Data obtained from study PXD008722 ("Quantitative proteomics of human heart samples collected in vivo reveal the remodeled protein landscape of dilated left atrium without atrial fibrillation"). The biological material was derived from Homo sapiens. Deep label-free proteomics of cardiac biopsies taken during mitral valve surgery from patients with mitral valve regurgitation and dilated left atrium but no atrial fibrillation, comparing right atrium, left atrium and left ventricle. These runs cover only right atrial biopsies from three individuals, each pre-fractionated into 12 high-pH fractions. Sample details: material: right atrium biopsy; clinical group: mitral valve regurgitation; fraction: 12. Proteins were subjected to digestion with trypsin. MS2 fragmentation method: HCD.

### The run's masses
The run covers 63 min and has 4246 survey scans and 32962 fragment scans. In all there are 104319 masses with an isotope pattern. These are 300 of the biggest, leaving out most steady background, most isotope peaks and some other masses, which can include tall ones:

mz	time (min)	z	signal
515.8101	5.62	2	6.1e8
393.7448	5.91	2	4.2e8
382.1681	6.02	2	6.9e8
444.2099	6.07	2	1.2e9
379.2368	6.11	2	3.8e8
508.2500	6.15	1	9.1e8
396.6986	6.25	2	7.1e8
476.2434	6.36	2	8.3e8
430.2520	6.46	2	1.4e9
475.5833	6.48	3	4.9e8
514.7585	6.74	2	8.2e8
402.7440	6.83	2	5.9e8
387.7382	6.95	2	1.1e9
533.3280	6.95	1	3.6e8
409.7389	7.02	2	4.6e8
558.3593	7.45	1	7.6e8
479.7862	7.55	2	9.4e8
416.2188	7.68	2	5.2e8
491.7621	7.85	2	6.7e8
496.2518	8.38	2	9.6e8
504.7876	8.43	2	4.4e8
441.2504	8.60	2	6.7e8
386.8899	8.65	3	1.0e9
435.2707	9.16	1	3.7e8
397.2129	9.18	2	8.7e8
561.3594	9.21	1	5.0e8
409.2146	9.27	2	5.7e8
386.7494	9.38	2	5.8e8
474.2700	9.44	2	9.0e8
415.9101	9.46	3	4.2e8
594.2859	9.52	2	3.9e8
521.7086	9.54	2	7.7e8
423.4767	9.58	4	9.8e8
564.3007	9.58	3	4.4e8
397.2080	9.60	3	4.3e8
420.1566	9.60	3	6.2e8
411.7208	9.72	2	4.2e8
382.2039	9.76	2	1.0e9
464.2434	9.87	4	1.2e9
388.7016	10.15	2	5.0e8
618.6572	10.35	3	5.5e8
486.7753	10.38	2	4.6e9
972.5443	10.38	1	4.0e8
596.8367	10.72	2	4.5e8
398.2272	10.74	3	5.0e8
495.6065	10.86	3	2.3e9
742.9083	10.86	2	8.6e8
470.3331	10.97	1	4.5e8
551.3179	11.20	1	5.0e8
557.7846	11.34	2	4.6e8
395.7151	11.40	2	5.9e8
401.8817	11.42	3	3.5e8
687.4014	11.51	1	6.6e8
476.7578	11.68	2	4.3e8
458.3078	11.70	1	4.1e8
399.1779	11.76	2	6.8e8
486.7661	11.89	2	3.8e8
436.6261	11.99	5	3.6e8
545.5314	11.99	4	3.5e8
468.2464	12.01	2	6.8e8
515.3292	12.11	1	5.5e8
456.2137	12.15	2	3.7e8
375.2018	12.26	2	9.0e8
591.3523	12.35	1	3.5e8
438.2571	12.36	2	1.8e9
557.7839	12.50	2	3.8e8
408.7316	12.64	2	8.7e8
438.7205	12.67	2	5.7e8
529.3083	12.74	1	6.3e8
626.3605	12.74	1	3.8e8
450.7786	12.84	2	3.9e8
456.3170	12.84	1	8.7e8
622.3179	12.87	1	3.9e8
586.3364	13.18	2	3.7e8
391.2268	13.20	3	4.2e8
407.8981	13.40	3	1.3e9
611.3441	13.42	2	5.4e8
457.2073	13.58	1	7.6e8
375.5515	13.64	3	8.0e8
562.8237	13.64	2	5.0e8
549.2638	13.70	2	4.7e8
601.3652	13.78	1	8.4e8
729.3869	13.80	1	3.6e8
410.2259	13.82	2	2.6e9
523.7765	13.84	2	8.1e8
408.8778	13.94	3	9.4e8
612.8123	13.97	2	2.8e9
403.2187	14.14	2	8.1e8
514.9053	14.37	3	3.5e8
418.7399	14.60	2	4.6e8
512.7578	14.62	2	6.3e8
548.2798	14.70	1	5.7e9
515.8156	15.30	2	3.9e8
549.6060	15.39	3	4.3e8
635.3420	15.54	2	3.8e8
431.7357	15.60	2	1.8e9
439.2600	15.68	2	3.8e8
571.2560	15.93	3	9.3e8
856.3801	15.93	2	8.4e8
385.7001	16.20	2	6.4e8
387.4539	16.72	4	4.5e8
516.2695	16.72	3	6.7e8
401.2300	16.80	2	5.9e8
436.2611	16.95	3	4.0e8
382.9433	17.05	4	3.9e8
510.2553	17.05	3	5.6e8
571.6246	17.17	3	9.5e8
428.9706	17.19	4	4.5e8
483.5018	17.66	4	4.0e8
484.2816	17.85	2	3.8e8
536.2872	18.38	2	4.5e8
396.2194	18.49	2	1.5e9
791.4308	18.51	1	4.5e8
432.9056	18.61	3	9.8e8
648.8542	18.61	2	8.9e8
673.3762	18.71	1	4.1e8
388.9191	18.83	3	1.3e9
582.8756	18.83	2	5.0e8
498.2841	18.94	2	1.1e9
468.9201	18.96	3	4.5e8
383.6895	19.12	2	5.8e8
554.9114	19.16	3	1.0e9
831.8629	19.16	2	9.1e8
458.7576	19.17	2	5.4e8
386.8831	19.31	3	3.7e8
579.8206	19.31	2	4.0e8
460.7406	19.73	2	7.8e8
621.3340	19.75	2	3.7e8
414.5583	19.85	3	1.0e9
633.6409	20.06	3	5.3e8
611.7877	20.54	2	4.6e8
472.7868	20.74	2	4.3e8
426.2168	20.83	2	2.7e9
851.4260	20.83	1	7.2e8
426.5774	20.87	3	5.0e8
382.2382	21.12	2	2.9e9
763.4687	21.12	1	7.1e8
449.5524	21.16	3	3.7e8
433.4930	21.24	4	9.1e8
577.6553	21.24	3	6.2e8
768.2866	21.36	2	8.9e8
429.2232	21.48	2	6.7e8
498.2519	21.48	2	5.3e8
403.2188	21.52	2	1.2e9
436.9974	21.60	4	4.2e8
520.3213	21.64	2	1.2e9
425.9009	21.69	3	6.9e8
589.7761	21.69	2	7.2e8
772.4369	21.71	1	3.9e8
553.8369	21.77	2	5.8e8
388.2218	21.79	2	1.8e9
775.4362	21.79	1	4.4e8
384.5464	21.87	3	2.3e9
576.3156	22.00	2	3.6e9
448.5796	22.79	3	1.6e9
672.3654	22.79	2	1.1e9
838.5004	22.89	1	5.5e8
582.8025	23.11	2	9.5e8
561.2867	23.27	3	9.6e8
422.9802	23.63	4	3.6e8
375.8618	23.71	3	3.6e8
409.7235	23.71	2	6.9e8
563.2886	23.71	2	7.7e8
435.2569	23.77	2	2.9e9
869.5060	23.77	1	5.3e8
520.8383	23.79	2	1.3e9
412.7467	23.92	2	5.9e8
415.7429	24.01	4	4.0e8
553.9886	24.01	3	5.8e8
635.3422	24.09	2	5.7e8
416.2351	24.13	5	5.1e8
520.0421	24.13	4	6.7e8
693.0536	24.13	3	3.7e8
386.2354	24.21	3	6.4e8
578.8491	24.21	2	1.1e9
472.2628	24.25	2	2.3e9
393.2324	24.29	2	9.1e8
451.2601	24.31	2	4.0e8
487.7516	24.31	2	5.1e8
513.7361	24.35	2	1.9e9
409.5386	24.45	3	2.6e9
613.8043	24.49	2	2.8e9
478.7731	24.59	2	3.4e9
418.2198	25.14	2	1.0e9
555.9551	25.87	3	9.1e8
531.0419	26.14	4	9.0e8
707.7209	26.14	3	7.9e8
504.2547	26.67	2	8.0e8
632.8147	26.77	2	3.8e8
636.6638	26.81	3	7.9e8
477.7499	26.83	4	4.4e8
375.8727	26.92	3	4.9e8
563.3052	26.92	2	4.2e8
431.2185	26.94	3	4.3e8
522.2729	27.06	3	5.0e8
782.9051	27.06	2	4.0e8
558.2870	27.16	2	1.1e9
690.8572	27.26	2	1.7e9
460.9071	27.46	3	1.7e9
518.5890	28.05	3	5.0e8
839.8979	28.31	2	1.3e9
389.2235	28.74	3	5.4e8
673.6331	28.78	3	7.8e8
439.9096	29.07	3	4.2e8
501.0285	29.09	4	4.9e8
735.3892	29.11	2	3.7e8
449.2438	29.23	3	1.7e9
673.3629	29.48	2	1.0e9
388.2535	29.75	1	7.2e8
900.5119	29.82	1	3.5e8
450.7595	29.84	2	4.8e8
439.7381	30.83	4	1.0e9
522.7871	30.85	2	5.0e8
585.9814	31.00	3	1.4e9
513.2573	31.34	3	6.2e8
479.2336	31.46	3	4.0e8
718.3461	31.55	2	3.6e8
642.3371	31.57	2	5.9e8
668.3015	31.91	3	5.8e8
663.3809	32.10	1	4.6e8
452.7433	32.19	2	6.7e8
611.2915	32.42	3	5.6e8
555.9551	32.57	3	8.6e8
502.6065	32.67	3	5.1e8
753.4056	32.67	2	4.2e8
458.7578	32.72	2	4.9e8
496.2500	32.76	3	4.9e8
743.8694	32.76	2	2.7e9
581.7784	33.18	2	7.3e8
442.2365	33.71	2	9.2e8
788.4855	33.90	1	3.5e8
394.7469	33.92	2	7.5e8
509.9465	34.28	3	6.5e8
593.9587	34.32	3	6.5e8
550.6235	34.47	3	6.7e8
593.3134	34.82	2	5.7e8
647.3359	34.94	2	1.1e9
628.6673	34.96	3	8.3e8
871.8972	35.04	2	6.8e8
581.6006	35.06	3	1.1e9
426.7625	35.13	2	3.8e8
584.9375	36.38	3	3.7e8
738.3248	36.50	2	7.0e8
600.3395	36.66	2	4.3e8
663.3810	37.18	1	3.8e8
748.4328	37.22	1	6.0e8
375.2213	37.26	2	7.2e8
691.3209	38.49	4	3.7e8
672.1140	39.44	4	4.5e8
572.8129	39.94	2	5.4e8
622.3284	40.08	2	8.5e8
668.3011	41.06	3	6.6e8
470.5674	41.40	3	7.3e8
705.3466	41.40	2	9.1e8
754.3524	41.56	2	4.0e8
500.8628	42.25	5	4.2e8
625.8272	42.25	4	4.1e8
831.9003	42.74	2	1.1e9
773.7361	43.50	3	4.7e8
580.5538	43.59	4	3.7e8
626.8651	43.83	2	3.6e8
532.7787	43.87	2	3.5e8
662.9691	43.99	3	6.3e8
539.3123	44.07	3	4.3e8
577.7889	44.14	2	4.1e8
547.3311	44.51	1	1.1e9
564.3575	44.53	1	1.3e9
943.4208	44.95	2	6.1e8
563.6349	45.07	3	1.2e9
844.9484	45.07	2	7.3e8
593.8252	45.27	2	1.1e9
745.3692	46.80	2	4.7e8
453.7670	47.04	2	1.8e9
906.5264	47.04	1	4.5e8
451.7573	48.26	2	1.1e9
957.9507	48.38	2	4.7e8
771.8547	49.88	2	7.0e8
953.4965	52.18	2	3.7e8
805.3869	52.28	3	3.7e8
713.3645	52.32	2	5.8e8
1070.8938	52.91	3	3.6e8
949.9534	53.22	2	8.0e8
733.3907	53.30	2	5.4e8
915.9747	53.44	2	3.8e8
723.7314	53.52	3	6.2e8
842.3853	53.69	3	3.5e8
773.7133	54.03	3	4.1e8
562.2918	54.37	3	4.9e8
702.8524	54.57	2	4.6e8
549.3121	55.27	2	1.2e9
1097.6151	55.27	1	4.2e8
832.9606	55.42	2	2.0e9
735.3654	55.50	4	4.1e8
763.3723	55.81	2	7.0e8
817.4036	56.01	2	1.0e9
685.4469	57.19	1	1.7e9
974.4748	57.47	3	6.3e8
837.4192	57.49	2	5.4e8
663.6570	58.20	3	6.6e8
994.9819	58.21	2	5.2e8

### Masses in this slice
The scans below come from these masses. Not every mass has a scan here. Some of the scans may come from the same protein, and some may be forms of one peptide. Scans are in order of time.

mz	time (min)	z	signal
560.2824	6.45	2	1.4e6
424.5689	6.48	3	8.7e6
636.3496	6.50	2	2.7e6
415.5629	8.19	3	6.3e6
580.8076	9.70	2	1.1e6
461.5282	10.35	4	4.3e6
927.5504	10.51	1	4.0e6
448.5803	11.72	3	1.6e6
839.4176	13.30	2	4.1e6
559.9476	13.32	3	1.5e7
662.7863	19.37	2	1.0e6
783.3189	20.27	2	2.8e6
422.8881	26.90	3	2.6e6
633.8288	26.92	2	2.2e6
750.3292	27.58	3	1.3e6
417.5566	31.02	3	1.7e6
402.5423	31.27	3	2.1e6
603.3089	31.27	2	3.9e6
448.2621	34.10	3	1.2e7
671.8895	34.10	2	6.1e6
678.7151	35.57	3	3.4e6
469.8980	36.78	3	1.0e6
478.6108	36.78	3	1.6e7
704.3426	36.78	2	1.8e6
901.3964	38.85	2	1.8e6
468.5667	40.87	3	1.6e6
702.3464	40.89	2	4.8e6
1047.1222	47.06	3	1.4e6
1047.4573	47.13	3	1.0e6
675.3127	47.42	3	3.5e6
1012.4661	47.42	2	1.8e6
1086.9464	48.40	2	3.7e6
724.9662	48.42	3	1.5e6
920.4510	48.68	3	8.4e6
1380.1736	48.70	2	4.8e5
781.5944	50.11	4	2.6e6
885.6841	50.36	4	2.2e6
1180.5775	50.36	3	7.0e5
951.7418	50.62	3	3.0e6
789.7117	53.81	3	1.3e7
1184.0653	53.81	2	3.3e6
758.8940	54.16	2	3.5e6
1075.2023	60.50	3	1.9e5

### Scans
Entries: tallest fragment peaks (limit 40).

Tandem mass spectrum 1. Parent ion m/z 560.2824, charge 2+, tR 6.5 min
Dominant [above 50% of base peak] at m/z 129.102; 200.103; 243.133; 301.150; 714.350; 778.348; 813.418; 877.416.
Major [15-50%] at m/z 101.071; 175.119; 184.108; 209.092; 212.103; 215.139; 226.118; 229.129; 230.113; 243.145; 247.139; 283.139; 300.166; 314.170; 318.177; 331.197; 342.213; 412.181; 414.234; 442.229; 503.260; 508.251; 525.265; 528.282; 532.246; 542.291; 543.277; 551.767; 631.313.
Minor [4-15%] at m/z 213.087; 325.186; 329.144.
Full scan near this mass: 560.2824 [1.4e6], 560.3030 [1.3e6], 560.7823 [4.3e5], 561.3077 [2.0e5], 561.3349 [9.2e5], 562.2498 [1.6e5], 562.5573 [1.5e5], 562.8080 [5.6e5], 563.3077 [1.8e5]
Peptide candidates:
* NKVM(ox)VNQDR (prob. 99%)
Annotated peaks: {"175.119": "y1", "532.246": "y4", "631.313": "y5", "778.348": "y6", "877.416": "y7", "503.260": "y8^2", "243.145": "b2", "342.213": "b3", "714.350": "y6-CH4SO", "813.418": "y7-CH4SO", "226.118": "b2-NH3", "325.186": "b3-NH3", "528.282": "parent-CH4SO^2", "551.767": "parent-NH3^2", "101.071": "imm Q"}

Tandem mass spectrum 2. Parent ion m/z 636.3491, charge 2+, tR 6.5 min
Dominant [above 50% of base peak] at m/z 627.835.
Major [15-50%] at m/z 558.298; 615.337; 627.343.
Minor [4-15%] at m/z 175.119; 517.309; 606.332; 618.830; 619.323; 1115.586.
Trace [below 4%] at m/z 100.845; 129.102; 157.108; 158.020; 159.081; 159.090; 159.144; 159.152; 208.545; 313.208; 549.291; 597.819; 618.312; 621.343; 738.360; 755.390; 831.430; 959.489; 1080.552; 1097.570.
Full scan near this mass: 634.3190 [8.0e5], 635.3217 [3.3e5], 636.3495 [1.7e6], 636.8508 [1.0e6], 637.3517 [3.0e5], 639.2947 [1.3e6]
Peptide candidates:
* RRQGQELSAAR (prob. 99%)
Annotated peaks: {"175.119": "y1", "517.309": "y5", "831.430": "y8", "959.489": "y9", "1115.586": "y10", "558.298": "y10^2", "313.208": "b2", "755.390": "b6", "1097.570": "b10", "549.291": "b10^2", "157.108": "y1-H2O", "738.360": "b6-NH3", "1080.552": "b10-NH3", "627.343": "parent-H2O^2", "627.835": "parent-NH3^2"}

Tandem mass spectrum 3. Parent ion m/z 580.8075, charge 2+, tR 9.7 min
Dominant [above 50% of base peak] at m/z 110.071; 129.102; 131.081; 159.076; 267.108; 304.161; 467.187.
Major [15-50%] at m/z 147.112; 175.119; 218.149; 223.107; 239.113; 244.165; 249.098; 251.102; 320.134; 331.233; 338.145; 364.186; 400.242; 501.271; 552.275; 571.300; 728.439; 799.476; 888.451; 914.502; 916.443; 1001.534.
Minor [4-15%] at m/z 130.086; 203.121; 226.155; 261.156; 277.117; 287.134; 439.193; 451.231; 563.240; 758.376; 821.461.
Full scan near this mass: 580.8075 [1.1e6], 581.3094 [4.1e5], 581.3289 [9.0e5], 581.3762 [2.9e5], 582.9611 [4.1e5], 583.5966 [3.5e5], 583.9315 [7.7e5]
Peptide candidates:
* SASDAGIRGTPK isolated at M+1 (prob. 99%)
Annotated peaks: {"147.112": "y1", "244.165": "y2", "728.439": "y7", "799.476": "y8", "400.242": "y8^2", "914.502": "y9", "1001.534": "y10", "501.271": "y10^2", "159.076": "b2", "758.376": "b8", "916.443": "b10", "129.102": "y1-H2O", "130.086": "y1-NH3", "226.155": "y2-H2O", "131.081": "a2", "888.451": "a10", "571.300": "parent-H2O^2"}

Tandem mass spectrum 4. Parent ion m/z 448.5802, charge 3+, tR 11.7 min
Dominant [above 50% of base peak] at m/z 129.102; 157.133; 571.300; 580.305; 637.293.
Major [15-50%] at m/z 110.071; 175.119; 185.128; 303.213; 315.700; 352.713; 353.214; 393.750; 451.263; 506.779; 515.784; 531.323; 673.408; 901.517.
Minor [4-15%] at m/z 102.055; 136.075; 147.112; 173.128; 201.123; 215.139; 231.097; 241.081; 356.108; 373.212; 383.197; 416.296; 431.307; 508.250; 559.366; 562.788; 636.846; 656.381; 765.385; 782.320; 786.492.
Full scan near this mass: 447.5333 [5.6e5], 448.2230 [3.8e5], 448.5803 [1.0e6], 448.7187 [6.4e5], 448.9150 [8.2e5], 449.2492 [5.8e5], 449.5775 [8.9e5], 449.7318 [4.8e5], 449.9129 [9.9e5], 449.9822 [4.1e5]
Peptide candidates:
* ALEEDLNQKKR (prob. 99%)
Annotated peaks: {"175.119": "y1", "303.213": "y2", "431.307": "y3", "559.366": "y4", "673.408": "y5", "786.492": "y6", "393.750": "y6^2", "901.517": "y7", "451.263": "y7^2", "515.784": "y8^2", "580.305": "y9^2", "636.846": "y10^2", "185.128": "b2", "656.381": "y5-NH3", "506.779": "y8-H2O^2", "571.300": "y9-H2O^2", "157.133": "a2", "102.055": "imm E"}

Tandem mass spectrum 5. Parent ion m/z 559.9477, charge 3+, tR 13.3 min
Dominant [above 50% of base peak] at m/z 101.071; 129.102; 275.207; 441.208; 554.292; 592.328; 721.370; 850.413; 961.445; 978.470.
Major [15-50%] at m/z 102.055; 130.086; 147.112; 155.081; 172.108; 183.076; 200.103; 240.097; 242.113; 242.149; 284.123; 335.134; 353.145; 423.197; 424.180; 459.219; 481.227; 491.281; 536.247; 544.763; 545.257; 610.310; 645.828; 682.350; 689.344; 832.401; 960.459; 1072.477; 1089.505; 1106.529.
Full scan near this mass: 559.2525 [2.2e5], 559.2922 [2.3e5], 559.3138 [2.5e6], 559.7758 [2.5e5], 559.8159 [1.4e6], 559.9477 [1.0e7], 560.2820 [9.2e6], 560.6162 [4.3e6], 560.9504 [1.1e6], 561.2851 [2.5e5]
Peptide candidates:
* QATSALQQEETSEKK (prob. 99%)
Annotated peaks: {"147.112": "y1", "275.207": "y2", "491.281": "y4", "592.328": "y5", "721.370": "y6", "850.413": "y7", "978.470": "y8", "1106.529": "y9", "610.310": "y10^2", "645.828": "y11^2", "689.344": "y12^2", "200.103": "b2", "459.219": "b5", "129.102": "y1-H2O", "130.086": "y1-NH3", "832.401": "y7-H2O", "960.459": "y8-H2O", "961.445": "y8-NH3", "481.227": "y8-NH3^2", "1089.505": "y9-NH3", "544.763": "y9-H2O^2", "545.257": "y9-NH3^2", "183.076": "b2-NH3", "284.123": "b3-NH3", "441.208": "b5-H2O", "554.292": "b6-H2O", "682.350": "b7-H2O", "101.071": "a1", "172.108": "a2", "242.149": "int. LQ", "102.055": "imm E"}

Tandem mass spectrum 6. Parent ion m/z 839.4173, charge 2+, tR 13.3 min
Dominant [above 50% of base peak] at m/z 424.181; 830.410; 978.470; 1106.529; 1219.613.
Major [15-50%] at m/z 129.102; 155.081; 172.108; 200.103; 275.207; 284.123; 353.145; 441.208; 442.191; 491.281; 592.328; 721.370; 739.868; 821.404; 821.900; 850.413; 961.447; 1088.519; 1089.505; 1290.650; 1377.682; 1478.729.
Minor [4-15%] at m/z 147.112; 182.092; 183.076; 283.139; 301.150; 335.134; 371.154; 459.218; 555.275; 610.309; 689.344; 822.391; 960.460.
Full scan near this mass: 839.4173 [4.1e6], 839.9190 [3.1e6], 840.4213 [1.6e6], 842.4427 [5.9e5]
Same neutral mass as scan 5, at another charge and at about the same time. Shared peaks include that scan's y4, y5, y6, y7, y8, y9, y10^2 and y12^2.
Peptide candidates:
* QATSALQQEETSEKK (prob. 99%)
Annotated peaks: {"147.112": "y1", "275.207": "y2", "491.281": "y4", "592.328": "y5", "721.370": "y6", "850.413": "y7", "978.470": "y8", "1106.529": "y9", "1219.613": "y10", "610.309": "y10^2", "1290.650": "y11", "1377.682": "y12", "689.344": "y12^2", "1478.729": "y13", "739.868": "y13^2", "200.103": "b2", "301.150": "b3", "459.218": "b5", "129.102": "y1-H2O", "960.460": "y8-H2O", "961.447": "y8-NH3", "1088.519": "y9-H2O", "1089.505": "y9-NH3", "182.092": "b2-H2O", "183.076": "b2-NH3", "283.139": "b3-H2O", "284.123": "b3-NH3", "371.154": "b4-NH3", "441.208": "b5-H2O", "442.191": "b5-NH3", "555.275": "b6-NH3", "172.108": "a2", "830.410": "parent-H2O^2"}

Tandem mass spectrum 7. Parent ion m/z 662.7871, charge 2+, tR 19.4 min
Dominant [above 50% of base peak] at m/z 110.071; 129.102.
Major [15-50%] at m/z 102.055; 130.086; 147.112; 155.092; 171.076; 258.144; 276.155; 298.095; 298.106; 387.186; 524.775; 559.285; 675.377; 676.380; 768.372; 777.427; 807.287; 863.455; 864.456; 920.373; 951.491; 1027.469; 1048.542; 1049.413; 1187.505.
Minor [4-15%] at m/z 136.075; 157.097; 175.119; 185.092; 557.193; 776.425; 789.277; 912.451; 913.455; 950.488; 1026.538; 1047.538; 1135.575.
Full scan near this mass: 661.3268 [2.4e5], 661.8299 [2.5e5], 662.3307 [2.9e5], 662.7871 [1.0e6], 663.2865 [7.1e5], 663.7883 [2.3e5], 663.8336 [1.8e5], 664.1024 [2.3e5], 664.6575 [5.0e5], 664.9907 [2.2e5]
Peptide candidates:
* HC(cam)C(cam)VSYLQ(deam)EK (prob. 99%)
Annotated peaks: {"147.112": "y1", "276.155": "y2", "768.372": "y6", "1027.469": "y8", "1187.505": "y9", "298.095": "b2", "557.193": "b4", "807.287": "b6", "920.373": "b7", "1049.413": "b8", "129.102": "y1-H2O", "130.086": "y1-NH3", "258.144": "y2-H2O", "387.186": "y3-H2O", "789.277": "b6-H2O", "102.055": "imm E", "110.071": "imm H", "136.075": "imm Y"}

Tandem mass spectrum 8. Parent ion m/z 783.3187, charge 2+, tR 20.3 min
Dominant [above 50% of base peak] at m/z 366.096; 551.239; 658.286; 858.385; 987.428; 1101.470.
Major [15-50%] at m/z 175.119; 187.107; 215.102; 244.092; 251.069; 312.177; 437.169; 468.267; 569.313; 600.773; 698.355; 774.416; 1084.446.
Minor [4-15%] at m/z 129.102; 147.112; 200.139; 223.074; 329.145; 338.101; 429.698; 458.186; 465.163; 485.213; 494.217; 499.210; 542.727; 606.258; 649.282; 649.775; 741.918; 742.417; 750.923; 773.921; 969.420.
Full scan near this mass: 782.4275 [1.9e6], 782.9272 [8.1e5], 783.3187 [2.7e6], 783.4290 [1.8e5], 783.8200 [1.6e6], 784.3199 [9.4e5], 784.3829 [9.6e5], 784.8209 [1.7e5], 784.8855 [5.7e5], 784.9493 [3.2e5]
Peptide candidates:
* C(triox)VDVNEC(cam)ETGVHR (prob. 85%)
Annotated peaks: {"175.119": "y1", "312.177": "y2", "468.267": "y4", "569.313": "y5", "698.355": "y6", "858.385": "y7", "429.698": "y7^2", "987.428": "y8", "494.217": "y8^2", "1101.470": "y9", "551.239": "y9^2", "600.773": "y10^2", "658.286": "y11^2", "251.069": "b2", "366.096": "b3", "465.163": "b4", "969.420": "y8-H2O", "485.213": "y8-H2O^2", "1084.446": "y9-NH3", "542.727": "y9-NH3^2", "649.282": "y11-H2O^2", "649.775": "y11-NH3^2", "223.074": "a2", "338.101": "a3", "437.169": "a4", "187.107": "int. VD-CO", "215.102": "int. VD", "244.092": "int. NE", "329.145": "int. DVN", "458.186": "int. DVNE"}

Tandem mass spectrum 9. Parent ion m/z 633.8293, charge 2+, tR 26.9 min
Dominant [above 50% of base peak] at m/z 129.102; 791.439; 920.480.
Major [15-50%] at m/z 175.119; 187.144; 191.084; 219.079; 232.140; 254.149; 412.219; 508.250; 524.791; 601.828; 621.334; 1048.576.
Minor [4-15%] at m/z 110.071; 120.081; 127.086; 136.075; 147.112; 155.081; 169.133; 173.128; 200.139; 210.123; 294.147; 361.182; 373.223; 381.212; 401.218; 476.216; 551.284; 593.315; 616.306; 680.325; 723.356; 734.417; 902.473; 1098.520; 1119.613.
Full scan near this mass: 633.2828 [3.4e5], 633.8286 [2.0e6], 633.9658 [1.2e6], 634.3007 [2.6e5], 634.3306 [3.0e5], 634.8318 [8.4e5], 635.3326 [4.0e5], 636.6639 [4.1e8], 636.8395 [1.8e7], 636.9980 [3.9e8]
Peptide candidates:
* M(ox)AKEGLLFEGR (prob. 99%)
Annotated peaks: {"175.119": "y1", "232.140": "y2", "361.182": "y3", "508.250": "y4", "621.334": "y5", "734.417": "y6", "791.439": "y7", "920.480": "y8", "1048.576": "y9", "524.791": "y9^2", "1119.613": "y10", "219.079": "b2", "476.216": "b4", "902.473": "y8-H2O", "155.081": "b2-CH4SO", "412.219": "b4-CH4SO", "191.084": "a2", "601.828": "parent-CH4SO^2", "200.139": "int. AK", "120.081": "imm F"}

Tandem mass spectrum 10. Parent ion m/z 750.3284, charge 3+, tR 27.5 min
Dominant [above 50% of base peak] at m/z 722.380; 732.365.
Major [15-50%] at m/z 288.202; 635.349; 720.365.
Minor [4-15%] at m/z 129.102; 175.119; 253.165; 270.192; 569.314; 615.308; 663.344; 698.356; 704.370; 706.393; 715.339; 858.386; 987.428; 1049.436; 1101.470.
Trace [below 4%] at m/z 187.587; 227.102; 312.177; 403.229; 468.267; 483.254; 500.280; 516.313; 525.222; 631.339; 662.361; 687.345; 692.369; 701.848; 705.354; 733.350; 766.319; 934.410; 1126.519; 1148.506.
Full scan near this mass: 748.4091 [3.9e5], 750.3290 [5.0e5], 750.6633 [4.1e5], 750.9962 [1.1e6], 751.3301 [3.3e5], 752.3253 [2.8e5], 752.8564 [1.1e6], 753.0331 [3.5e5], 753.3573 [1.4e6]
Compared with scan 8, this peptide measures about 683.34 Da heavier. Shared peaks include scan 8's y1, y2, y4, y5, y6, y7, y8 and y9.
Peptide candidates:
* ASDDGTKC(cam)VDVNEC(cam)ETGVHR (prob. 90%)
Annotated peaks: {"175.119": "y1", "312.177": "y2", "468.267": "y4", "569.314": "y5", "698.356": "y6", "858.386": "y7", "987.428": "y8", "1101.470": "y9"}

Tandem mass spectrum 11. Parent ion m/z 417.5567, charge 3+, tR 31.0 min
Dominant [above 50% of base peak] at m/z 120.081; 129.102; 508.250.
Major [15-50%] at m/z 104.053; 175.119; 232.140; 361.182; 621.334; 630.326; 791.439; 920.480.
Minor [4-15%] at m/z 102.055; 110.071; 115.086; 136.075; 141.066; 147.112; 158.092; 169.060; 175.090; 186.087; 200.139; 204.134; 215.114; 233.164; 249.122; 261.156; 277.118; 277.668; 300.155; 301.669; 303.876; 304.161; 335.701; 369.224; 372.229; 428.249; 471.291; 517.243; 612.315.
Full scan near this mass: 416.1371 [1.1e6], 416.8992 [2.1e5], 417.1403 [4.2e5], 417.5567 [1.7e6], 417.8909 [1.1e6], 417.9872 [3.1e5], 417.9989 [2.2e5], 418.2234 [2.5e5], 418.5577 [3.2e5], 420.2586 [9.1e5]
Relative to scan 9, the neutral mass is about 16.00 Da lighter. Recurring here: that scan's y1, y2, y3, y4, y5, y7 and y8.
Peptide candidates:
* MAKEGLLFEGR (prob. 99%)
Annotated peaks: {"175.119": "y1", "232.140": "y2", "361.182": "y3", "508.250": "y4", "621.334": "y5", "791.439": "y7", "920.480": "y8", "517.243": "b5", "630.326": "b6", "158.092": "y1-NH3", "215.114": "y2-NH3", "612.315": "b6-H2O", "175.090": "a2", "200.139": "int. AK", "249.122": "int. FE-CO", "277.118": "int. FE", "300.155": "int. EGL", "428.249": "int. KEGL", "102.055": "imm E", "104.053": "imm M", "120.081": "imm F"}

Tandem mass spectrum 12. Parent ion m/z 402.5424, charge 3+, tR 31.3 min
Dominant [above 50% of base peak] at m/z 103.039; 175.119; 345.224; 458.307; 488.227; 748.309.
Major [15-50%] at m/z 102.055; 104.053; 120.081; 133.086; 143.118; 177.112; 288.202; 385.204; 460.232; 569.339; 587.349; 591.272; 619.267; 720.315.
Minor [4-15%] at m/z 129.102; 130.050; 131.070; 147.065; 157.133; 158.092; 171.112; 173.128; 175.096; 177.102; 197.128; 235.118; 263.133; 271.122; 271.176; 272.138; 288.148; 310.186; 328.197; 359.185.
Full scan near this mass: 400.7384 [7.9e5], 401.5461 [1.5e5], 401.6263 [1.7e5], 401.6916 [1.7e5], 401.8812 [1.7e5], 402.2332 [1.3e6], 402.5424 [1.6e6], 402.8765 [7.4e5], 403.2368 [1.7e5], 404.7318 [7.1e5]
Peptide candidates:
* MRAEMELGLR (prob. 99%)
Annotated peaks: {"175.119": "y1", "288.202": "y2", "345.224": "y3", "458.307": "y4", "587.349": "y5", "288.148": "b2", "359.185": "b3", "488.227": "b4", "619.267": "b5", "748.309": "b6", "158.092": "y1-NH3", "271.176": "y2-NH3", "328.197": "y3-NH3", "569.339": "y5-H2O", "271.122": "b2-NH3", "460.232": "a4", "591.272": "a5", "720.315": "a6", "143.118": "int. LG-CO", "171.112": "int. LG", "102.055": "imm E", "104.053": "imm M"}

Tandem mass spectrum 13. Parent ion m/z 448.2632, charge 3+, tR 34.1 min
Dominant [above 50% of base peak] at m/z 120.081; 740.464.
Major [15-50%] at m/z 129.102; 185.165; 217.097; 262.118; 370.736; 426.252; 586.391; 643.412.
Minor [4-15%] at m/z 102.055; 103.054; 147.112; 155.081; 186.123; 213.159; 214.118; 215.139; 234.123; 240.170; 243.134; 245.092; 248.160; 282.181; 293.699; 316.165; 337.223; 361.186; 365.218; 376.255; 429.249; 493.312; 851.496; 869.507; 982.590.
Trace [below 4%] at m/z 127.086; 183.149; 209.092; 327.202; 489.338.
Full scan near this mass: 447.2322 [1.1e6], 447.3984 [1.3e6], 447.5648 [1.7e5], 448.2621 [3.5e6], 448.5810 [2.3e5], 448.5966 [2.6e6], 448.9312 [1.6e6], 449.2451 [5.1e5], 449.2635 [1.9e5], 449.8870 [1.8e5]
Peptide candidates:
* FNVIQ(deam)PGPIKTK (prob. 99%)
Annotated peaks: {"147.112": "y1", "248.160": "y2", "376.255": "y3", "489.338": "y4", "586.391": "y5", "293.699": "y5^2", "643.412": "y6", "740.464": "y7", "370.736": "y7^2", "869.507": "y8", "982.590": "y9", "262.118": "b2", "361.186": "b3", "129.102": "y1-H2O", "851.496": "y8-H2O", "426.252": "y8-H2O^2", "245.092": "b2-NH3", "234.123": "a2", "127.086": "int. PG-CO", "155.081": "int. PG", "185.165": "int. VI-CO", "186.123": "int. NV-CO", "213.159": "int. VI", "214.118": "int. NV", "215.139": "int. IQ(deam)-CO", "243.134": "int. IQ(deam)", "327.202": "int. NVI", "365.218": "int. PGPI", "493.312": "int. PGPIK", "120.081": "imm F"}

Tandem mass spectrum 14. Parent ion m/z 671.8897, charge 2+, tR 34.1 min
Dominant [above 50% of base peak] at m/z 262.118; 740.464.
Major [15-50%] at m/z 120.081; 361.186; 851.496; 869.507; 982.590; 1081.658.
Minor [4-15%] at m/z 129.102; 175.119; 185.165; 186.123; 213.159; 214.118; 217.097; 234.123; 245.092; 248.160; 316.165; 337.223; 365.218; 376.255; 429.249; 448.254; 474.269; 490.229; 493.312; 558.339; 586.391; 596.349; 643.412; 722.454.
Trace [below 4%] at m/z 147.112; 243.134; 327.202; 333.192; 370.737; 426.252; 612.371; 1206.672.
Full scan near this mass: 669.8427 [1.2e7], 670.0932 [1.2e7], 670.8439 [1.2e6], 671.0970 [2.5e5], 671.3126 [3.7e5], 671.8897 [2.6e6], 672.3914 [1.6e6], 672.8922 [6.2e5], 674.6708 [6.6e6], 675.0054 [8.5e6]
The same neutral mass as scan 13, in a different charge state and at about the same time. Recurring here: that scan's y2, y3, y5, y6, y7, y7^2, y8 and y9.
Peptide candidates:
* FNVIQ(deam)PGPIKTK (prob. 99%)
Annotated peaks: {"147.112": "y1", "248.160": "y2", "376.255": "y3", "586.391": "y5", "643.412": "y6", "740.464": "y7", "370.737": "y7^2", "869.507": "y8", "982.590": "y9", "1081.658": "y10", "262.118": "b2", "361.186": "b3", "474.269": "b4", "129.102": "y1-H2O", "722.454": "y7-H2O", "851.496": "y8-H2O", "426.252": "y8-H2O^2", "245.092": "b2-NH3", "234.123": "a2", "333.192": "a3", "185.165": "int. VI-CO", "186.123": "int. NV-CO", "213.159": "int. VI", "214.118": "int. NV", "243.134": "int. IQ(deam)", "327.202": "int. NVI", "365.218": "int. PGPI", "493.312": "int. PGPIK", "120.081": "imm F"}

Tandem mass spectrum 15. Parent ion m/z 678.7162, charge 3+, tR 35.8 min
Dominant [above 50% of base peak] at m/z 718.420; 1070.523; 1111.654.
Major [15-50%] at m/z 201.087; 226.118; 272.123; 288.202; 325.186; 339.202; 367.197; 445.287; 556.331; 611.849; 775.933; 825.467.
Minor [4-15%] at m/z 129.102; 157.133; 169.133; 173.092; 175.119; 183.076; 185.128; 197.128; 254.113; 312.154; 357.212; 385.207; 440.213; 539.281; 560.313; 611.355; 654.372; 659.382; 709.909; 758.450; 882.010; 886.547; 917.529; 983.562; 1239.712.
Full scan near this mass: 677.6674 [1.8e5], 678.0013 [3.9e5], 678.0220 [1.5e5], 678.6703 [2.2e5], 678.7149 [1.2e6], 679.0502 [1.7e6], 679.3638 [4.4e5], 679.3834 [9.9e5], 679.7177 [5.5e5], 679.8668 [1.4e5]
Peptide candidates:
* EAAIVDPVQPQKVVDAARK (prob. 99%)
Annotated peaks: {"445.287": "y4", "560.313": "y5", "659.382": "y6", "758.450": "y7", "886.547": "y8", "1111.654": "y10", "556.331": "y10^2", "1239.712": "y11", "718.420": "y13^2", "775.933": "y14^2", "825.467": "y15^2", "882.010": "y16^2", "917.529": "y17^2", "201.087": "b2", "272.123": "b3", "385.207": "b4", "129.102": "y1-H2O", "611.355": "y11-H2O^2", "611.849": "y11-NH3^2", "709.909": "y13-NH3^2", "183.076": "b2-H2O", "254.113": "b3-H2O", "367.197": "b4-H2O", "173.092": "a2", "357.212": "a4", "157.133": "int. AI-CO", "169.133": "int. PV-CO", "185.128": "int. AI", "197.128": "int. PV", "226.118": "int. QP", "312.154": "int. VDP", "325.186": "int. PVQ", "440.213": "int. DPVQ"}

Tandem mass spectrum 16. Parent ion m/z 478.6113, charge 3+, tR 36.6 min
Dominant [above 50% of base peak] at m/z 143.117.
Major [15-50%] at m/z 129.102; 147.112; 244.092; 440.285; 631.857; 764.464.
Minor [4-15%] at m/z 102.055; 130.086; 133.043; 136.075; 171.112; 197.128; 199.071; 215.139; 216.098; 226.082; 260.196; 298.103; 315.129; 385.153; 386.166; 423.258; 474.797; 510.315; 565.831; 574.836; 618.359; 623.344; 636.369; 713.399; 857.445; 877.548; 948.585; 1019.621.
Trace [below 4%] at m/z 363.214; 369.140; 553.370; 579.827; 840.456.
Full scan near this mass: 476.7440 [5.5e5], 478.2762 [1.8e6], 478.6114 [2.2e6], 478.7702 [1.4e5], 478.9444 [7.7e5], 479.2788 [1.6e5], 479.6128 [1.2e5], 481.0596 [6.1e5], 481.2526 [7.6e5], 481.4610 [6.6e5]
Peptide candidates:
* GLNEAAIKNVYLK isolated at M+1 (prob. 99%)
Annotated peaks: {"147.112": "y1", "260.196": "y2", "423.258": "y3", "636.369": "y5", "764.464": "y6", "877.548": "y7", "948.585": "y8", "474.797": "y8^2", "1019.621": "y9", "510.315": "y9^2", "574.836": "y10^2", "631.857": "y11^2", "171.112": "b2", "129.102": "y1-H2O", "130.086": "y1-NH3", "565.831": "y10-H2O^2", "623.344": "y11-NH3^2", "143.117": "a2", "216.098": "int. NE-CO", "226.082": "int. NE-H2O", "244.092": "int. NE", "315.129": "int. NEA", "386.166": "int. NEAA", "102.055": "imm E", "136.075": "imm Y"}

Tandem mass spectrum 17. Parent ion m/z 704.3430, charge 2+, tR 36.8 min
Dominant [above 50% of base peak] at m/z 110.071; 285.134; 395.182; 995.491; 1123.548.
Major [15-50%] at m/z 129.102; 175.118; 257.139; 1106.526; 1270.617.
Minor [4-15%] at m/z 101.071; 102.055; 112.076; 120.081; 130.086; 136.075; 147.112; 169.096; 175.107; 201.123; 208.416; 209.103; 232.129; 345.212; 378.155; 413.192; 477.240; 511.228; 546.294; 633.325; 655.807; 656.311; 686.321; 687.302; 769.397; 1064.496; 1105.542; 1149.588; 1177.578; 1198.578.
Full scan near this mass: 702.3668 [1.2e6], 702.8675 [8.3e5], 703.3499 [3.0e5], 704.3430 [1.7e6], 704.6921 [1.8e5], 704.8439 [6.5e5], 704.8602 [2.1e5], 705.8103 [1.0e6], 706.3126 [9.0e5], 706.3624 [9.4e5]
Peptide candidates:
* HFQPEIQW(kyn)YR (prob. 85%)
Annotated peaks: {"175.118": "y1", "656.311": "y4", "769.397": "y5", "995.491": "y7", "1123.548": "y8", "1270.617": "y9", "285.134": "b2", "413.192": "b3", "511.228": "y3-NH3", "1105.542": "y8-H2O", "1106.526": "y8-NH3", "395.182": "b3-H2O", "257.139": "a2", "101.071": "imm Q", "102.055": "imm E", "110.071": "imm H", "120.081": "imm F", "136.075": "imm Y"}

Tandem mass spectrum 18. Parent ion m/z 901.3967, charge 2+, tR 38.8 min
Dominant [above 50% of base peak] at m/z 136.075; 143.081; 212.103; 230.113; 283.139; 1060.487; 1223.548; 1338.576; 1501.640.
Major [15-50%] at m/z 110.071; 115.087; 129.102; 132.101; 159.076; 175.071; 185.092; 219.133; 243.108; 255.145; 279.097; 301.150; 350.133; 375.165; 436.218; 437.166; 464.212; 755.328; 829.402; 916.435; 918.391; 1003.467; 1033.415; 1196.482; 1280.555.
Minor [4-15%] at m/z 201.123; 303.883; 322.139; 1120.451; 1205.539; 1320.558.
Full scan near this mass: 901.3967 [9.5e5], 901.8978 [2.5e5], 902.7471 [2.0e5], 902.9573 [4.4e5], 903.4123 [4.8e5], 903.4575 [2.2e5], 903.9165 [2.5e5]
Peptide candidates:
* AASAYDYGSSHGLTDSSL (prob. 99%)
Annotated peaks: {"132.101": "y1", "219.133": "y2", "829.402": "y8", "916.435": "y9", "1003.467": "y10", "1060.487": "y11", "1223.548": "y12", "1338.576": "y13", "1501.640": "y14", "143.081": "b2", "230.113": "b3", "301.150": "b4", "464.212": "b5", "1280.555": "b13", "201.123": "y2-H2O", "1205.539": "y12-H2O", "1320.558": "y13-H2O", "212.103": "b3-H2O", "283.139": "b4-H2O", "115.087": "a2", "436.218": "a5", "159.076": "int. AS", "175.071": "int. SS", "279.097": "int. YD", "322.139": "int. SAY", "350.133": "int. AYD", "437.166": "int. SAYD", "110.071": "imm H", "136.075": "imm Y"}

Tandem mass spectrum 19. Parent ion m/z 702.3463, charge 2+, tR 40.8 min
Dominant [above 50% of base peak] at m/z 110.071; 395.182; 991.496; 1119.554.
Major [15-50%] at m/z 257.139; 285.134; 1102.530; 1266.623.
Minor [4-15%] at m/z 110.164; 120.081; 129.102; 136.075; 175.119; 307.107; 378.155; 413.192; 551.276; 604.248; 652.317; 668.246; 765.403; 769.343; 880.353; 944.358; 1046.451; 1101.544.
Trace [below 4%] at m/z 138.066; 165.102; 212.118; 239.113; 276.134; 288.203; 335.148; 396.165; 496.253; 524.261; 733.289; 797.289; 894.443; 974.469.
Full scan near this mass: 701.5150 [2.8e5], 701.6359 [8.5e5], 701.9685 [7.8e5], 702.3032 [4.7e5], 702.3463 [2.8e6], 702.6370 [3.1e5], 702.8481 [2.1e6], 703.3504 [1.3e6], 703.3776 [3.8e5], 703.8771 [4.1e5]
Compared with scan 17, this peptide measures about 3.99 Da lighter. Recurring here: scan 17's b2, b3 and y1. Shifted by that mass: that scan's y4 to 652.317, y5 to 765.403, y7 to 991.496, y8 to 1119.554, y9 to 1266.623.
Peptide candidates:
* HFQPEIQWYR (prob. 99%)
Annotated peaks: {"175.119": "y1", "524.261": "y3", "652.317": "y4", "765.403": "y5", "894.443": "y6", "991.496": "y7", "496.253": "y7^2", "1119.554": "y8", "1266.623": "y9", "285.134": "b2", "413.192": "b3", "974.469": "y7-NH3", "1101.544": "y8-H2O", "1102.530": "y8-NH3", "551.276": "y8-H2O^2", "395.182": "b3-H2O", "396.165": "b3-NH3", "257.139": "a2", "276.134": "int. FQ", "110.071": "imm H", "120.081": "imm F", "136.075": "imm Y"}

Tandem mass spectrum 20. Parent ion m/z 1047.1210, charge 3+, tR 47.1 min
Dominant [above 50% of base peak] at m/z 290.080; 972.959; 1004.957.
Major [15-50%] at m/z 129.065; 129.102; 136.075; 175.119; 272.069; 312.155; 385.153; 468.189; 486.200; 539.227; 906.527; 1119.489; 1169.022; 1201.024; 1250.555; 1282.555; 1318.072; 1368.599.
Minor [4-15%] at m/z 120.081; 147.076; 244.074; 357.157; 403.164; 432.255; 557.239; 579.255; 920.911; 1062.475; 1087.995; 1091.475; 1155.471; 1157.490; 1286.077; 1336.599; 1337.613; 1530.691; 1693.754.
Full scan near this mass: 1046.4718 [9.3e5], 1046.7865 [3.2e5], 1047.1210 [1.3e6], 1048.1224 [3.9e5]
Peptide candidates:
* EC(cam)LTAYYNDPAFYEEC(cam)KM(ox)EYLKER isolated at M+1 (prob. 99%)
Annotated peaks: {"175.119": "y1", "432.255": "y3", "1530.691": "y11", "1693.754": "y12", "920.911": "y13^2", "1004.957": "y15^2", "1062.475": "y16^2", "1119.489": "y17^2", "1201.024": "y18^2", "1282.555": "y19^2", "1318.072": "y20^2", "1368.599": "y21^2", "290.080": "b2", "403.164": "b3", "972.959": "y15-CH4SO^2", "1169.022": "y18-CH4SO^2", "1250.555": "y19-CH4SO^2", "1286.077": "y20-CH4SO^2", "1336.599": "y21-CH4SO^2", "272.069": "b2-H2O", "385.153": "b3-H2O", "486.200": "b4-H2O", "557.239": "b5-H2O", "120.081": "imm F", "136.075": "imm Y"}

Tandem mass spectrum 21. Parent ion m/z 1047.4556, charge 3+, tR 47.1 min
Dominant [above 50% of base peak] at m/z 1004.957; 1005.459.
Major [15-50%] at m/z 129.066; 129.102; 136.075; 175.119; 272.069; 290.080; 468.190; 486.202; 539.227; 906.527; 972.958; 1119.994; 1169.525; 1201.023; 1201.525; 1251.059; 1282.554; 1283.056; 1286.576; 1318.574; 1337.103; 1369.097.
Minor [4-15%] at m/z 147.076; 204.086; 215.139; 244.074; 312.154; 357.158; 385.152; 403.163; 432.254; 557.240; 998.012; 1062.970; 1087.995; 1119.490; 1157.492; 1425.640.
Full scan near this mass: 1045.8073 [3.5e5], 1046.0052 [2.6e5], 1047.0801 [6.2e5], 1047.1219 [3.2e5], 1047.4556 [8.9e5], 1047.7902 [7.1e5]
Peptide candidates:
* EC(cam)LTAYYNDPAFYEEC(cam)KM(ox)EYLKER isolated at M+2 (prob. 55%)
* EC(cam)LTAYYN(deam)DPAFYEEC(cam)KM(ox)EYLKER isolated at M+1 (prob. 35%)
The 1 Da shift has two readings: isotope or deamidation.
Annotated peaks (first sequence): {"175.119": "y1", "432.254": "y3", "1004.957": "y15^2", "1119.490": "y17^2", "1201.023": "y18^2", "1282.554": "y19^2", "290.080": "b2", "403.163": "b3", "972.958": "y15-CH4SO^2", "272.069": "b2-H2O", "385.152": "b3-H2O", "486.202": "b4-H2O", "557.240": "b5-H2O", "136.075": "imm Y", "1005.459": "y15^2 M+1", "1119.994": "y17^2 M+1", "1201.525": "y18^2 M+1", "1283.056": "y19^2 M+1"}

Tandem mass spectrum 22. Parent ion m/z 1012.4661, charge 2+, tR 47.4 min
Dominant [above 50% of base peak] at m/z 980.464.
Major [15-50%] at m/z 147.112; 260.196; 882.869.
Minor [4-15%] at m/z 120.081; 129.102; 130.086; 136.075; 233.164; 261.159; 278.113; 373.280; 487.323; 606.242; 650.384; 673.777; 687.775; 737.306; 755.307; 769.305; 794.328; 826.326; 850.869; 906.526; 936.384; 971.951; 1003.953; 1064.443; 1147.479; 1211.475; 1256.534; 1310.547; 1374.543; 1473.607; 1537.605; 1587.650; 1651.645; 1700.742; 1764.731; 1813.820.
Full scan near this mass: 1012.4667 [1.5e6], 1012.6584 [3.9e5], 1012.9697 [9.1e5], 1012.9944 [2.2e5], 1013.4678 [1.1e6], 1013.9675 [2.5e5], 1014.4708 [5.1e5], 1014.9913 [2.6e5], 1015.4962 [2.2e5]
Peptide candidates:
* LFEC(cam)DRDQM(ox)YYNLLK (prob. 99%)
Annotated peaks: {"147.112": "y1", "260.196": "y2", "373.280": "y3", "487.323": "y4", "650.384": "y5", "261.159": "b2", "936.384": "b7", "1064.443": "b8", "1211.475": "b9", "606.242": "b9^2", "1374.543": "b10", "687.775": "b10^2", "1537.605": "b11", "769.305": "b11^2", "1651.645": "b12", "826.326": "b12^2", "1764.731": "b13", "882.869": "b13^2", "129.102": "y1-H2O", "130.086": "y1-NH3", "1147.479": "b9-CH4SO", "1310.547": "b10-CH4SO", "1473.607": "b11-CH4SO", "1587.650": "b12-CH4SO", "1700.742": "b13-CH4SO", "1813.820": "b14-CH4SO", "233.164": "a2", "980.464": "parent-CH4SO^2", "1003.953": "parent-NH3^2", "278.113": "int. YN", "120.081": "imm F", "136.075": "imm Y"}

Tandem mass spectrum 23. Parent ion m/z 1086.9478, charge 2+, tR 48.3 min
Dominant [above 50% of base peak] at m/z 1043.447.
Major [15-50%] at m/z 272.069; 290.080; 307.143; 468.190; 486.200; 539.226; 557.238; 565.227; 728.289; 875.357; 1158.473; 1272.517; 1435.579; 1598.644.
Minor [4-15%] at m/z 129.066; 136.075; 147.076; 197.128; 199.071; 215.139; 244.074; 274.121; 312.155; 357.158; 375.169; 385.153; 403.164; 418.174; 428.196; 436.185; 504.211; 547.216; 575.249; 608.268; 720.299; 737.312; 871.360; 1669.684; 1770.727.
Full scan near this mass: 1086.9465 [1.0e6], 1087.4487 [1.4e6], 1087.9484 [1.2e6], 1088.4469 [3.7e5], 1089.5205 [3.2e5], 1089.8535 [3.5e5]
Peptide candidates:
* EC(cam)LTAYYNDPAFYEEC(cam)K (prob. 99%)
Annotated peaks: {"307.143": "y2", "436.185": "y3", "565.227": "y4", "728.289": "y5", "875.357": "y6", "1043.447": "y8", "1158.473": "y9", "1272.517": "y10", "1435.579": "y11", "1598.644": "y12", "1669.684": "y13", "1770.727": "y14", "290.080": "b2", "403.164": "b3", "504.211": "b4", "575.249": "b5", "418.174": "y3-H2O", "547.216": "y4-H2O", "272.069": "b2-H2O", "385.153": "b3-H2O", "486.200": "b4-H2O", "557.238": "b5-H2O", "720.299": "b6-H2O", "375.169": "a3", "197.128": "int. LT-H2O", "215.139": "int. LT", "274.121": "int. C(cam)L", "608.268": "int. PAFYE", "737.312": "int. PAFYEE", "136.075": "imm Y"}

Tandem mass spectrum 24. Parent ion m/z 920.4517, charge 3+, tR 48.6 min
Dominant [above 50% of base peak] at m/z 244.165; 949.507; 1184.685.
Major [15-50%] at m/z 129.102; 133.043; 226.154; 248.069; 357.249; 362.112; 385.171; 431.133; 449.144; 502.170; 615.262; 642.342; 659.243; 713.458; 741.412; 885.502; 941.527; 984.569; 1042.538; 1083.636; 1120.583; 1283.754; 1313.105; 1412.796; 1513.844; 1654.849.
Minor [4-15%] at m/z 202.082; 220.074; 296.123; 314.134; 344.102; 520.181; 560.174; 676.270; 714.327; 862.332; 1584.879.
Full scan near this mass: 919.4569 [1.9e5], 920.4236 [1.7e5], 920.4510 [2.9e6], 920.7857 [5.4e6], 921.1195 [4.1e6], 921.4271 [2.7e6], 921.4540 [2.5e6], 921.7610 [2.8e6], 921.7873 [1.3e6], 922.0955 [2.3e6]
Peptide candidates:
* C(cam)SNSAGVGEPSEATEVTVVGDKLDIPK (prob. 99%)
Annotated peaks: {"244.165": "y2", "357.249": "y3", "713.458": "y6", "885.502": "y8", "984.569": "y9", "1083.636": "y10", "1184.685": "y11", "1283.754": "y12", "1412.796": "y13", "1513.844": "y14", "1584.879": "y15", "949.507": "y18^2", "1042.538": "y20^2", "1120.583": "y22^2", "248.069": "b2", "362.112": "b3", "449.144": "b4", "520.181": "b5", "676.270": "b7", "862.332": "b9", "129.102": "y1-H2O", "226.154": "y2-H2O", "344.102": "b3-H2O", "431.133": "b4-H2O", "502.170": "b5-H2O", "560.174": "b6-NH3", "659.243": "b7-NH3", "133.043": "a1", "220.074": "a2", "202.082": "int. SN", "296.123": "int. EPS-H2O", "314.134": "int. EPS", "385.171": "int. PSEA", "615.262": "int. PSEATE"}

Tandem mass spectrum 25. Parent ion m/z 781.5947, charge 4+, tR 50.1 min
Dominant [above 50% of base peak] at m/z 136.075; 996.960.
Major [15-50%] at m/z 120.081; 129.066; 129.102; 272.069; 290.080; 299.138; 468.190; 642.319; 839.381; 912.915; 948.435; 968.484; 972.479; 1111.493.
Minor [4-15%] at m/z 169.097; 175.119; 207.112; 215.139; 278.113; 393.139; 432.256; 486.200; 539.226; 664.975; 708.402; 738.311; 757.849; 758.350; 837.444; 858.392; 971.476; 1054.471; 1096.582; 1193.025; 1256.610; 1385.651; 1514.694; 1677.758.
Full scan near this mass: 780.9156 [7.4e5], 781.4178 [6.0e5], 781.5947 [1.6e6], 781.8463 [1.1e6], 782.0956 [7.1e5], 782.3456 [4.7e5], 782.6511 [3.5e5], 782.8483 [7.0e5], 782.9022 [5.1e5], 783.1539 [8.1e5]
Peptide candidates:
* EC(cam)LTAYYNDPAFYEEC(cam)KMEYLKER isolated at M+1 (prob. 99%)
Annotated peaks: {"175.119": "y1", "432.256": "y3", "708.402": "y5", "837.444": "y6", "968.484": "y7", "1096.582": "y8", "1256.610": "y9", "1385.651": "y10", "1514.694": "y11", "757.849": "y11^2", "1677.758": "y12", "839.381": "y12^2", "912.915": "y13^2", "948.435": "y14^2", "996.960": "y15^2", "664.975": "y15^3", "1054.471": "y16^2", "1111.493": "y17^2", "1193.025": "y18^2", "290.080": "b2", "738.311": "b6", "272.069": "b2-H2O", "486.200": "b4-H2O", "169.097": "int. PA", "215.139": "int. LT", "278.113": "int. YN", "393.139": "int. YND", "120.081": "imm F", "136.075": "imm Y", "758.350": "y11^2 M+1"}

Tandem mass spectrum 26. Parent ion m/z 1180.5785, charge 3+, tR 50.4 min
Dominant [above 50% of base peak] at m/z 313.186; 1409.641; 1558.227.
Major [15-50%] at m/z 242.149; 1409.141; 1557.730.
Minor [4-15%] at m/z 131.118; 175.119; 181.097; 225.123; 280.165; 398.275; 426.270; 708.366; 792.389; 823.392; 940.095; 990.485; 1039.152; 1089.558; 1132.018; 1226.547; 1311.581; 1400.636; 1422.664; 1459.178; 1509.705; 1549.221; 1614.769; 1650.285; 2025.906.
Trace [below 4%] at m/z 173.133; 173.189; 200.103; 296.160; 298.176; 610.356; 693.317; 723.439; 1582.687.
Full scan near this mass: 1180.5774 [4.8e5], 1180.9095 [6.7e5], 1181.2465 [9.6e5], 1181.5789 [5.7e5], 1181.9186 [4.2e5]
Peptide candidates:
* IQALPTVPVTEEHVGSGLEC(cam)PVC(cam)KDDYALGER (prob. 90%)
Annotated peaks: {"175.119": "y1", "181.097": "y3^2", "708.366": "y6", "823.392": "y7", "1226.547": "y10", "1422.664": "y12", "1582.687": "y13", "2025.906": "y18", "1409.141": "y25^2", "1557.730": "y28^2", "242.149": "b2", "313.186": "b3", "426.270": "b4", "723.439": "b7", "1400.636": "y25-NH3^2", "1549.221": "y28-NH3^2", "225.123": "b2-NH3", "296.160": "b3-NH3", "398.275": "a4", "200.103": "int. QA", "280.165": "int. PTV-H2O", "298.176": "int. PTV", "693.317": "int. PVTEEH", "1409.641": "y25^2 M+1"}

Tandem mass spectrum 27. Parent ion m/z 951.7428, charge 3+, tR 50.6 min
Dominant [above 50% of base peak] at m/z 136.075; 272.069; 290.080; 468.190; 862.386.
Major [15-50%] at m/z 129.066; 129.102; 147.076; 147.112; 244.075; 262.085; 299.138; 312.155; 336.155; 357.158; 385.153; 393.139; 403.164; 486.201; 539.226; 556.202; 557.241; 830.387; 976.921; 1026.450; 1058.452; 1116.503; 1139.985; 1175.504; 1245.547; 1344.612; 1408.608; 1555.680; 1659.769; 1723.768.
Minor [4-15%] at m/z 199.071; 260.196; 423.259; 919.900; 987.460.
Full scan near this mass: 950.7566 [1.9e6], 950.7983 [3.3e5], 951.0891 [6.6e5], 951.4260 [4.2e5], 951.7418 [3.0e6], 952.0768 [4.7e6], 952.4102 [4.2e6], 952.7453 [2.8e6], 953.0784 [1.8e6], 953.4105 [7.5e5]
Relative to scan 23, this peptide measures about 680.33 Da heavier. The peaks in common include scan 23's b2 and b3. Shifted by that mass: that scan's y2 to 987.460 (y7 here), y3 to 1116.503 (y8 here), y4 to 1245.547 (y9 here), y5 to 1408.608 (y10 here), y6 to 1555.680 (y11 here).
Peptide candidates:
* EC(cam)LTAYYNDPAFYEEC(cam)KM(ox)EYLK (prob. 99%)
Annotated peaks: {"147.112": "y1", "260.196": "y2", "423.259": "y3", "987.460": "y7", "1116.503": "y8", "1245.547": "y9", "1408.608": "y10", "1555.680": "y11", "1723.768": "y13", "862.386": "y13^2", "919.900": "y14^2", "976.921": "y15^2", "1058.452": "y16^2", "1139.985": "y17^2", "1175.504": "y18^2", "290.080": "b2", "403.164": "b3", "129.102": "y1-H2O", "1344.612": "y10-CH4SO", "1659.769": "y13-CH4SO", "830.387": "y13-CH4SO^2", "1026.450": "y16-CH4SO^2", "272.069": "b2-H2O", "385.153": "b3-H2O", "486.201": "b4-H2O", "557.241": "b5-H2O", "262.085": "a2", "336.155": "int. TAY", "393.139": "int. YND", "556.202": "int. YYND", "136.075": "imm Y"}

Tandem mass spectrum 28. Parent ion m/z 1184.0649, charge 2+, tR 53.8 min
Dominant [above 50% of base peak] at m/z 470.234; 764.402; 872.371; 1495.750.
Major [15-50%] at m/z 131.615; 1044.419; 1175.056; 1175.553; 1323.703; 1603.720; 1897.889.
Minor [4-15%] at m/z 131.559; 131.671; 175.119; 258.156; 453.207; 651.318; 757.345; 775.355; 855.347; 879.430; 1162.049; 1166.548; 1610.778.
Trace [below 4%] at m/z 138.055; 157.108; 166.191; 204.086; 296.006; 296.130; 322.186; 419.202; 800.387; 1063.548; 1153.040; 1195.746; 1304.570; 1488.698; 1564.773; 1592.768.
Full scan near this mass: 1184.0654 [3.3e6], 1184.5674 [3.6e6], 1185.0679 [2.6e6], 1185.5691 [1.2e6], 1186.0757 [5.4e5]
Peptide candidates:
* RTPDGTEN(deam)GDFLALDLGGTNFR (prob. 99%)
Annotated peaks: {"175.119": "y1", "322.186": "y2", "651.318": "y6", "764.402": "y7", "879.430": "y8", "1063.548": "y10", "1323.703": "y12", "1495.750": "y14", "1610.778": "y15", "1897.889": "y18", "258.156": "b2", "470.234": "b4", "757.345": "b7", "872.371": "b8", "1044.419": "b10", "1304.570": "b12", "1488.698": "b14", "1603.720": "b15", "157.108": "y1-H2O", "419.202": "y3-NH3", "1592.768": "y15-H2O", "453.207": "b4-NH3", "855.347": "b8-NH3", "1175.056": "parent-H2O^2", "1175.553": "parent-NH3^2"}

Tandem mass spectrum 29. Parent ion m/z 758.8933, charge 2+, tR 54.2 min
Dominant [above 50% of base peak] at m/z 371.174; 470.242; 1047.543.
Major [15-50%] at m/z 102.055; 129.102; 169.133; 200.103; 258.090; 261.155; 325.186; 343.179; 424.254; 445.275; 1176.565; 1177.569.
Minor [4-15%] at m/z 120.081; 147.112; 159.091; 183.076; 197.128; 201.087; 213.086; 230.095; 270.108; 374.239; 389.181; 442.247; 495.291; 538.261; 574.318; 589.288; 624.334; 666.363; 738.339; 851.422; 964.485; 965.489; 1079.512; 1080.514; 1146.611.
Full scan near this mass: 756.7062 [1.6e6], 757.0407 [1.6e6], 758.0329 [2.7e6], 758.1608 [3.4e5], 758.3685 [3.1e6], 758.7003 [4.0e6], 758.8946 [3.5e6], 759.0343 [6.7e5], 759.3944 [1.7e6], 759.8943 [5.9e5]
Peptide candidates: unassigned

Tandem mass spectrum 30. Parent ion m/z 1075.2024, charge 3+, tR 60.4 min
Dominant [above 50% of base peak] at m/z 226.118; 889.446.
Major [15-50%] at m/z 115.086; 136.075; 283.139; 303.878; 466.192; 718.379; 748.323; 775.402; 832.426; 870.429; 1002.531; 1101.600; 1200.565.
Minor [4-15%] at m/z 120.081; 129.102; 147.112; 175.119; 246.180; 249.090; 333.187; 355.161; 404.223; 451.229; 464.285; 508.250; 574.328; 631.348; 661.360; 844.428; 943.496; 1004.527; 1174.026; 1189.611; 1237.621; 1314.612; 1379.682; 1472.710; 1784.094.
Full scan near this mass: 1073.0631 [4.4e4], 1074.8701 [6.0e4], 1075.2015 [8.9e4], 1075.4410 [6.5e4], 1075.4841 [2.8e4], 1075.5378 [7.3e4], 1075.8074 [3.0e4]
Peptide candidates: no peptide assigned

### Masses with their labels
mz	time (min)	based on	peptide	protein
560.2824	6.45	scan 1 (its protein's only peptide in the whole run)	NKVM(ox)VNQDR	KIF21A (rests on one peptide)
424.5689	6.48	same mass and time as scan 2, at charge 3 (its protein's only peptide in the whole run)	RRQGQELSAAR	UBXN1 (rests on one peptide)
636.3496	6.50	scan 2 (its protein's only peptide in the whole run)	RRQGQELSAAR	UBXN1 (rests on one peptide)
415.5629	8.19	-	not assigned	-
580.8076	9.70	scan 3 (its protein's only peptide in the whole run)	SASDAGIRGTPK isolated at M+1	SH3PXD2A (rests on one peptide)
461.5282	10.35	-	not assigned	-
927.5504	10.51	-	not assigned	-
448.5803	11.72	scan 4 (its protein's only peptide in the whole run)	ALEEDLNQKKR	STK10 (rests on one peptide)
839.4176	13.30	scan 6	QATSALQQEETSEKK	MYOM1
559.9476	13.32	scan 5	QATSALQQEETSEKK	MYOM1
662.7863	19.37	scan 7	HC(cam)C(cam)VSYLQ(deam)EK	FBLN2
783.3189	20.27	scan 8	C(triox)VDVNEC(cam)ETGVHR	FBLN2
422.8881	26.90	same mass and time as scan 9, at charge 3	M(ox)AKEGLLFEGR	HK1
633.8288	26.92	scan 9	M(ox)AKEGLLFEGR	HK1
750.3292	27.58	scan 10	ASDDGTKC(cam)VDVNEC(cam)ETGVHR	FBLN2
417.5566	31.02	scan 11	MAKEGLLFEGR	HK1
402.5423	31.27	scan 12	MRAEMELGLR	HK1
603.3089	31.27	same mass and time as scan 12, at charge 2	MRAEMELGLR	HK1
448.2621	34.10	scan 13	FNVIQ(deam)PGPIKTK	DECR1
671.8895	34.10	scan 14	FNVIQ(deam)PGPIKTK	DECR1
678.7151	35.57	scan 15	EAAIVDPVQPQKVVDAARK	HAGH
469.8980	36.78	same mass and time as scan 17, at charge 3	HFQPEIQW(kyn)YR	MYOM1
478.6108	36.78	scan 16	GLNEAAIKNVYLK isolated at M+1	MYOM1
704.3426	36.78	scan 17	HFQPEIQW(kyn)YR	MYOM1
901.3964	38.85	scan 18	AASAYDYGSSHGLTDSSL	MYOM1
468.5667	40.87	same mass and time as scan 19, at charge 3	HFQPEIQWYR	MYOM1
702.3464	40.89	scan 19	HFQPEIQWYR	MYOM1
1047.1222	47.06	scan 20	EC(cam)LTAYYNDPAFYEEC(cam)KM(ox)EYLKER isolated at M+1	CMC1
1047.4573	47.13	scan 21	EC(cam)LTAYYNDPAFYEEC(cam)KM(ox)EYLKER isolated at M+2 (uncertain)	CMC1
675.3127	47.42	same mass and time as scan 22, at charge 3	LFEC(cam)DRDQM(ox)YYNLLK	LRPPRC
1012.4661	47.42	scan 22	LFEC(cam)DRDQM(ox)YYNLLK	LRPPRC
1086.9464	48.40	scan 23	EC(cam)LTAYYNDPAFYEEC(cam)K	CMC1
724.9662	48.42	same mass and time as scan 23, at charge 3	EC(cam)LTAYYNDPAFYEEC(cam)K	CMC1
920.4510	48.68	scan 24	C(cam)SNSAGVGEPSEATEVTVVGDKLDIPK	MYOM1
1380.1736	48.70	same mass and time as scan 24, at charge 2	C(cam)SNSAGVGEPSEATEVTVVGDKLDIPK	MYOM1
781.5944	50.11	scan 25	EC(cam)LTAYYNDPAFYEEC(cam)KMEYLKER isolated at M+1	CMC1
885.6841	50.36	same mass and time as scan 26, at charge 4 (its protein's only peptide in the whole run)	IQALPTVPVTEEHVGSGLEC(cam)PVC(cam)KDDYALGER	RNF126 (rests on one peptide)
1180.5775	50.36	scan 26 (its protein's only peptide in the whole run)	IQALPTVPVTEEHVGSGLEC(cam)PVC(cam)KDDYALGER	RNF126 (rests on one peptide)
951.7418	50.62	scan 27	EC(cam)LTAYYNDPAFYEEC(cam)KM(ox)EYLK	CMC1
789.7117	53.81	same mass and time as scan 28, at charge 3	RTPDGTEN(deam)GDFLALDLGGTNFR	HK1
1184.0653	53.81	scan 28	RTPDGTEN(deam)GDFLALDLGGTNFR	HK1
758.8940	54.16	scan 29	not assigned	-
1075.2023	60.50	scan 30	not assigned	-

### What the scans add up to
- Scans 5, 6, 16, 17, 18, 19 and 24: 5 peptides of Myomesin-1 (MYOM1, P52179). These scans cover residues 86-103, 225-239, 436-445, 714-740 and 1089-1101 of its 1685 residues.
- Scans 7, 8 and 10: 3 peptides of Fibulin-2 (FBLN2, P98095). These scans cover residues 478-487 and 849-868 of its 1184 residues.
- Scans 9, 11, 12 and 28: 3 peptides of Hexokinase-1 (HK1, P19367). These scans cover residues 313-323, 491-500 and 518-539 of its 917 residues.
- Scans 20, 21, 23, 25 and 27: 3 peptides of COX assembly mitochondrial protein homolog (CMC1, Q7Z7K0). These scans cover residues 62-85 of its 106 residues.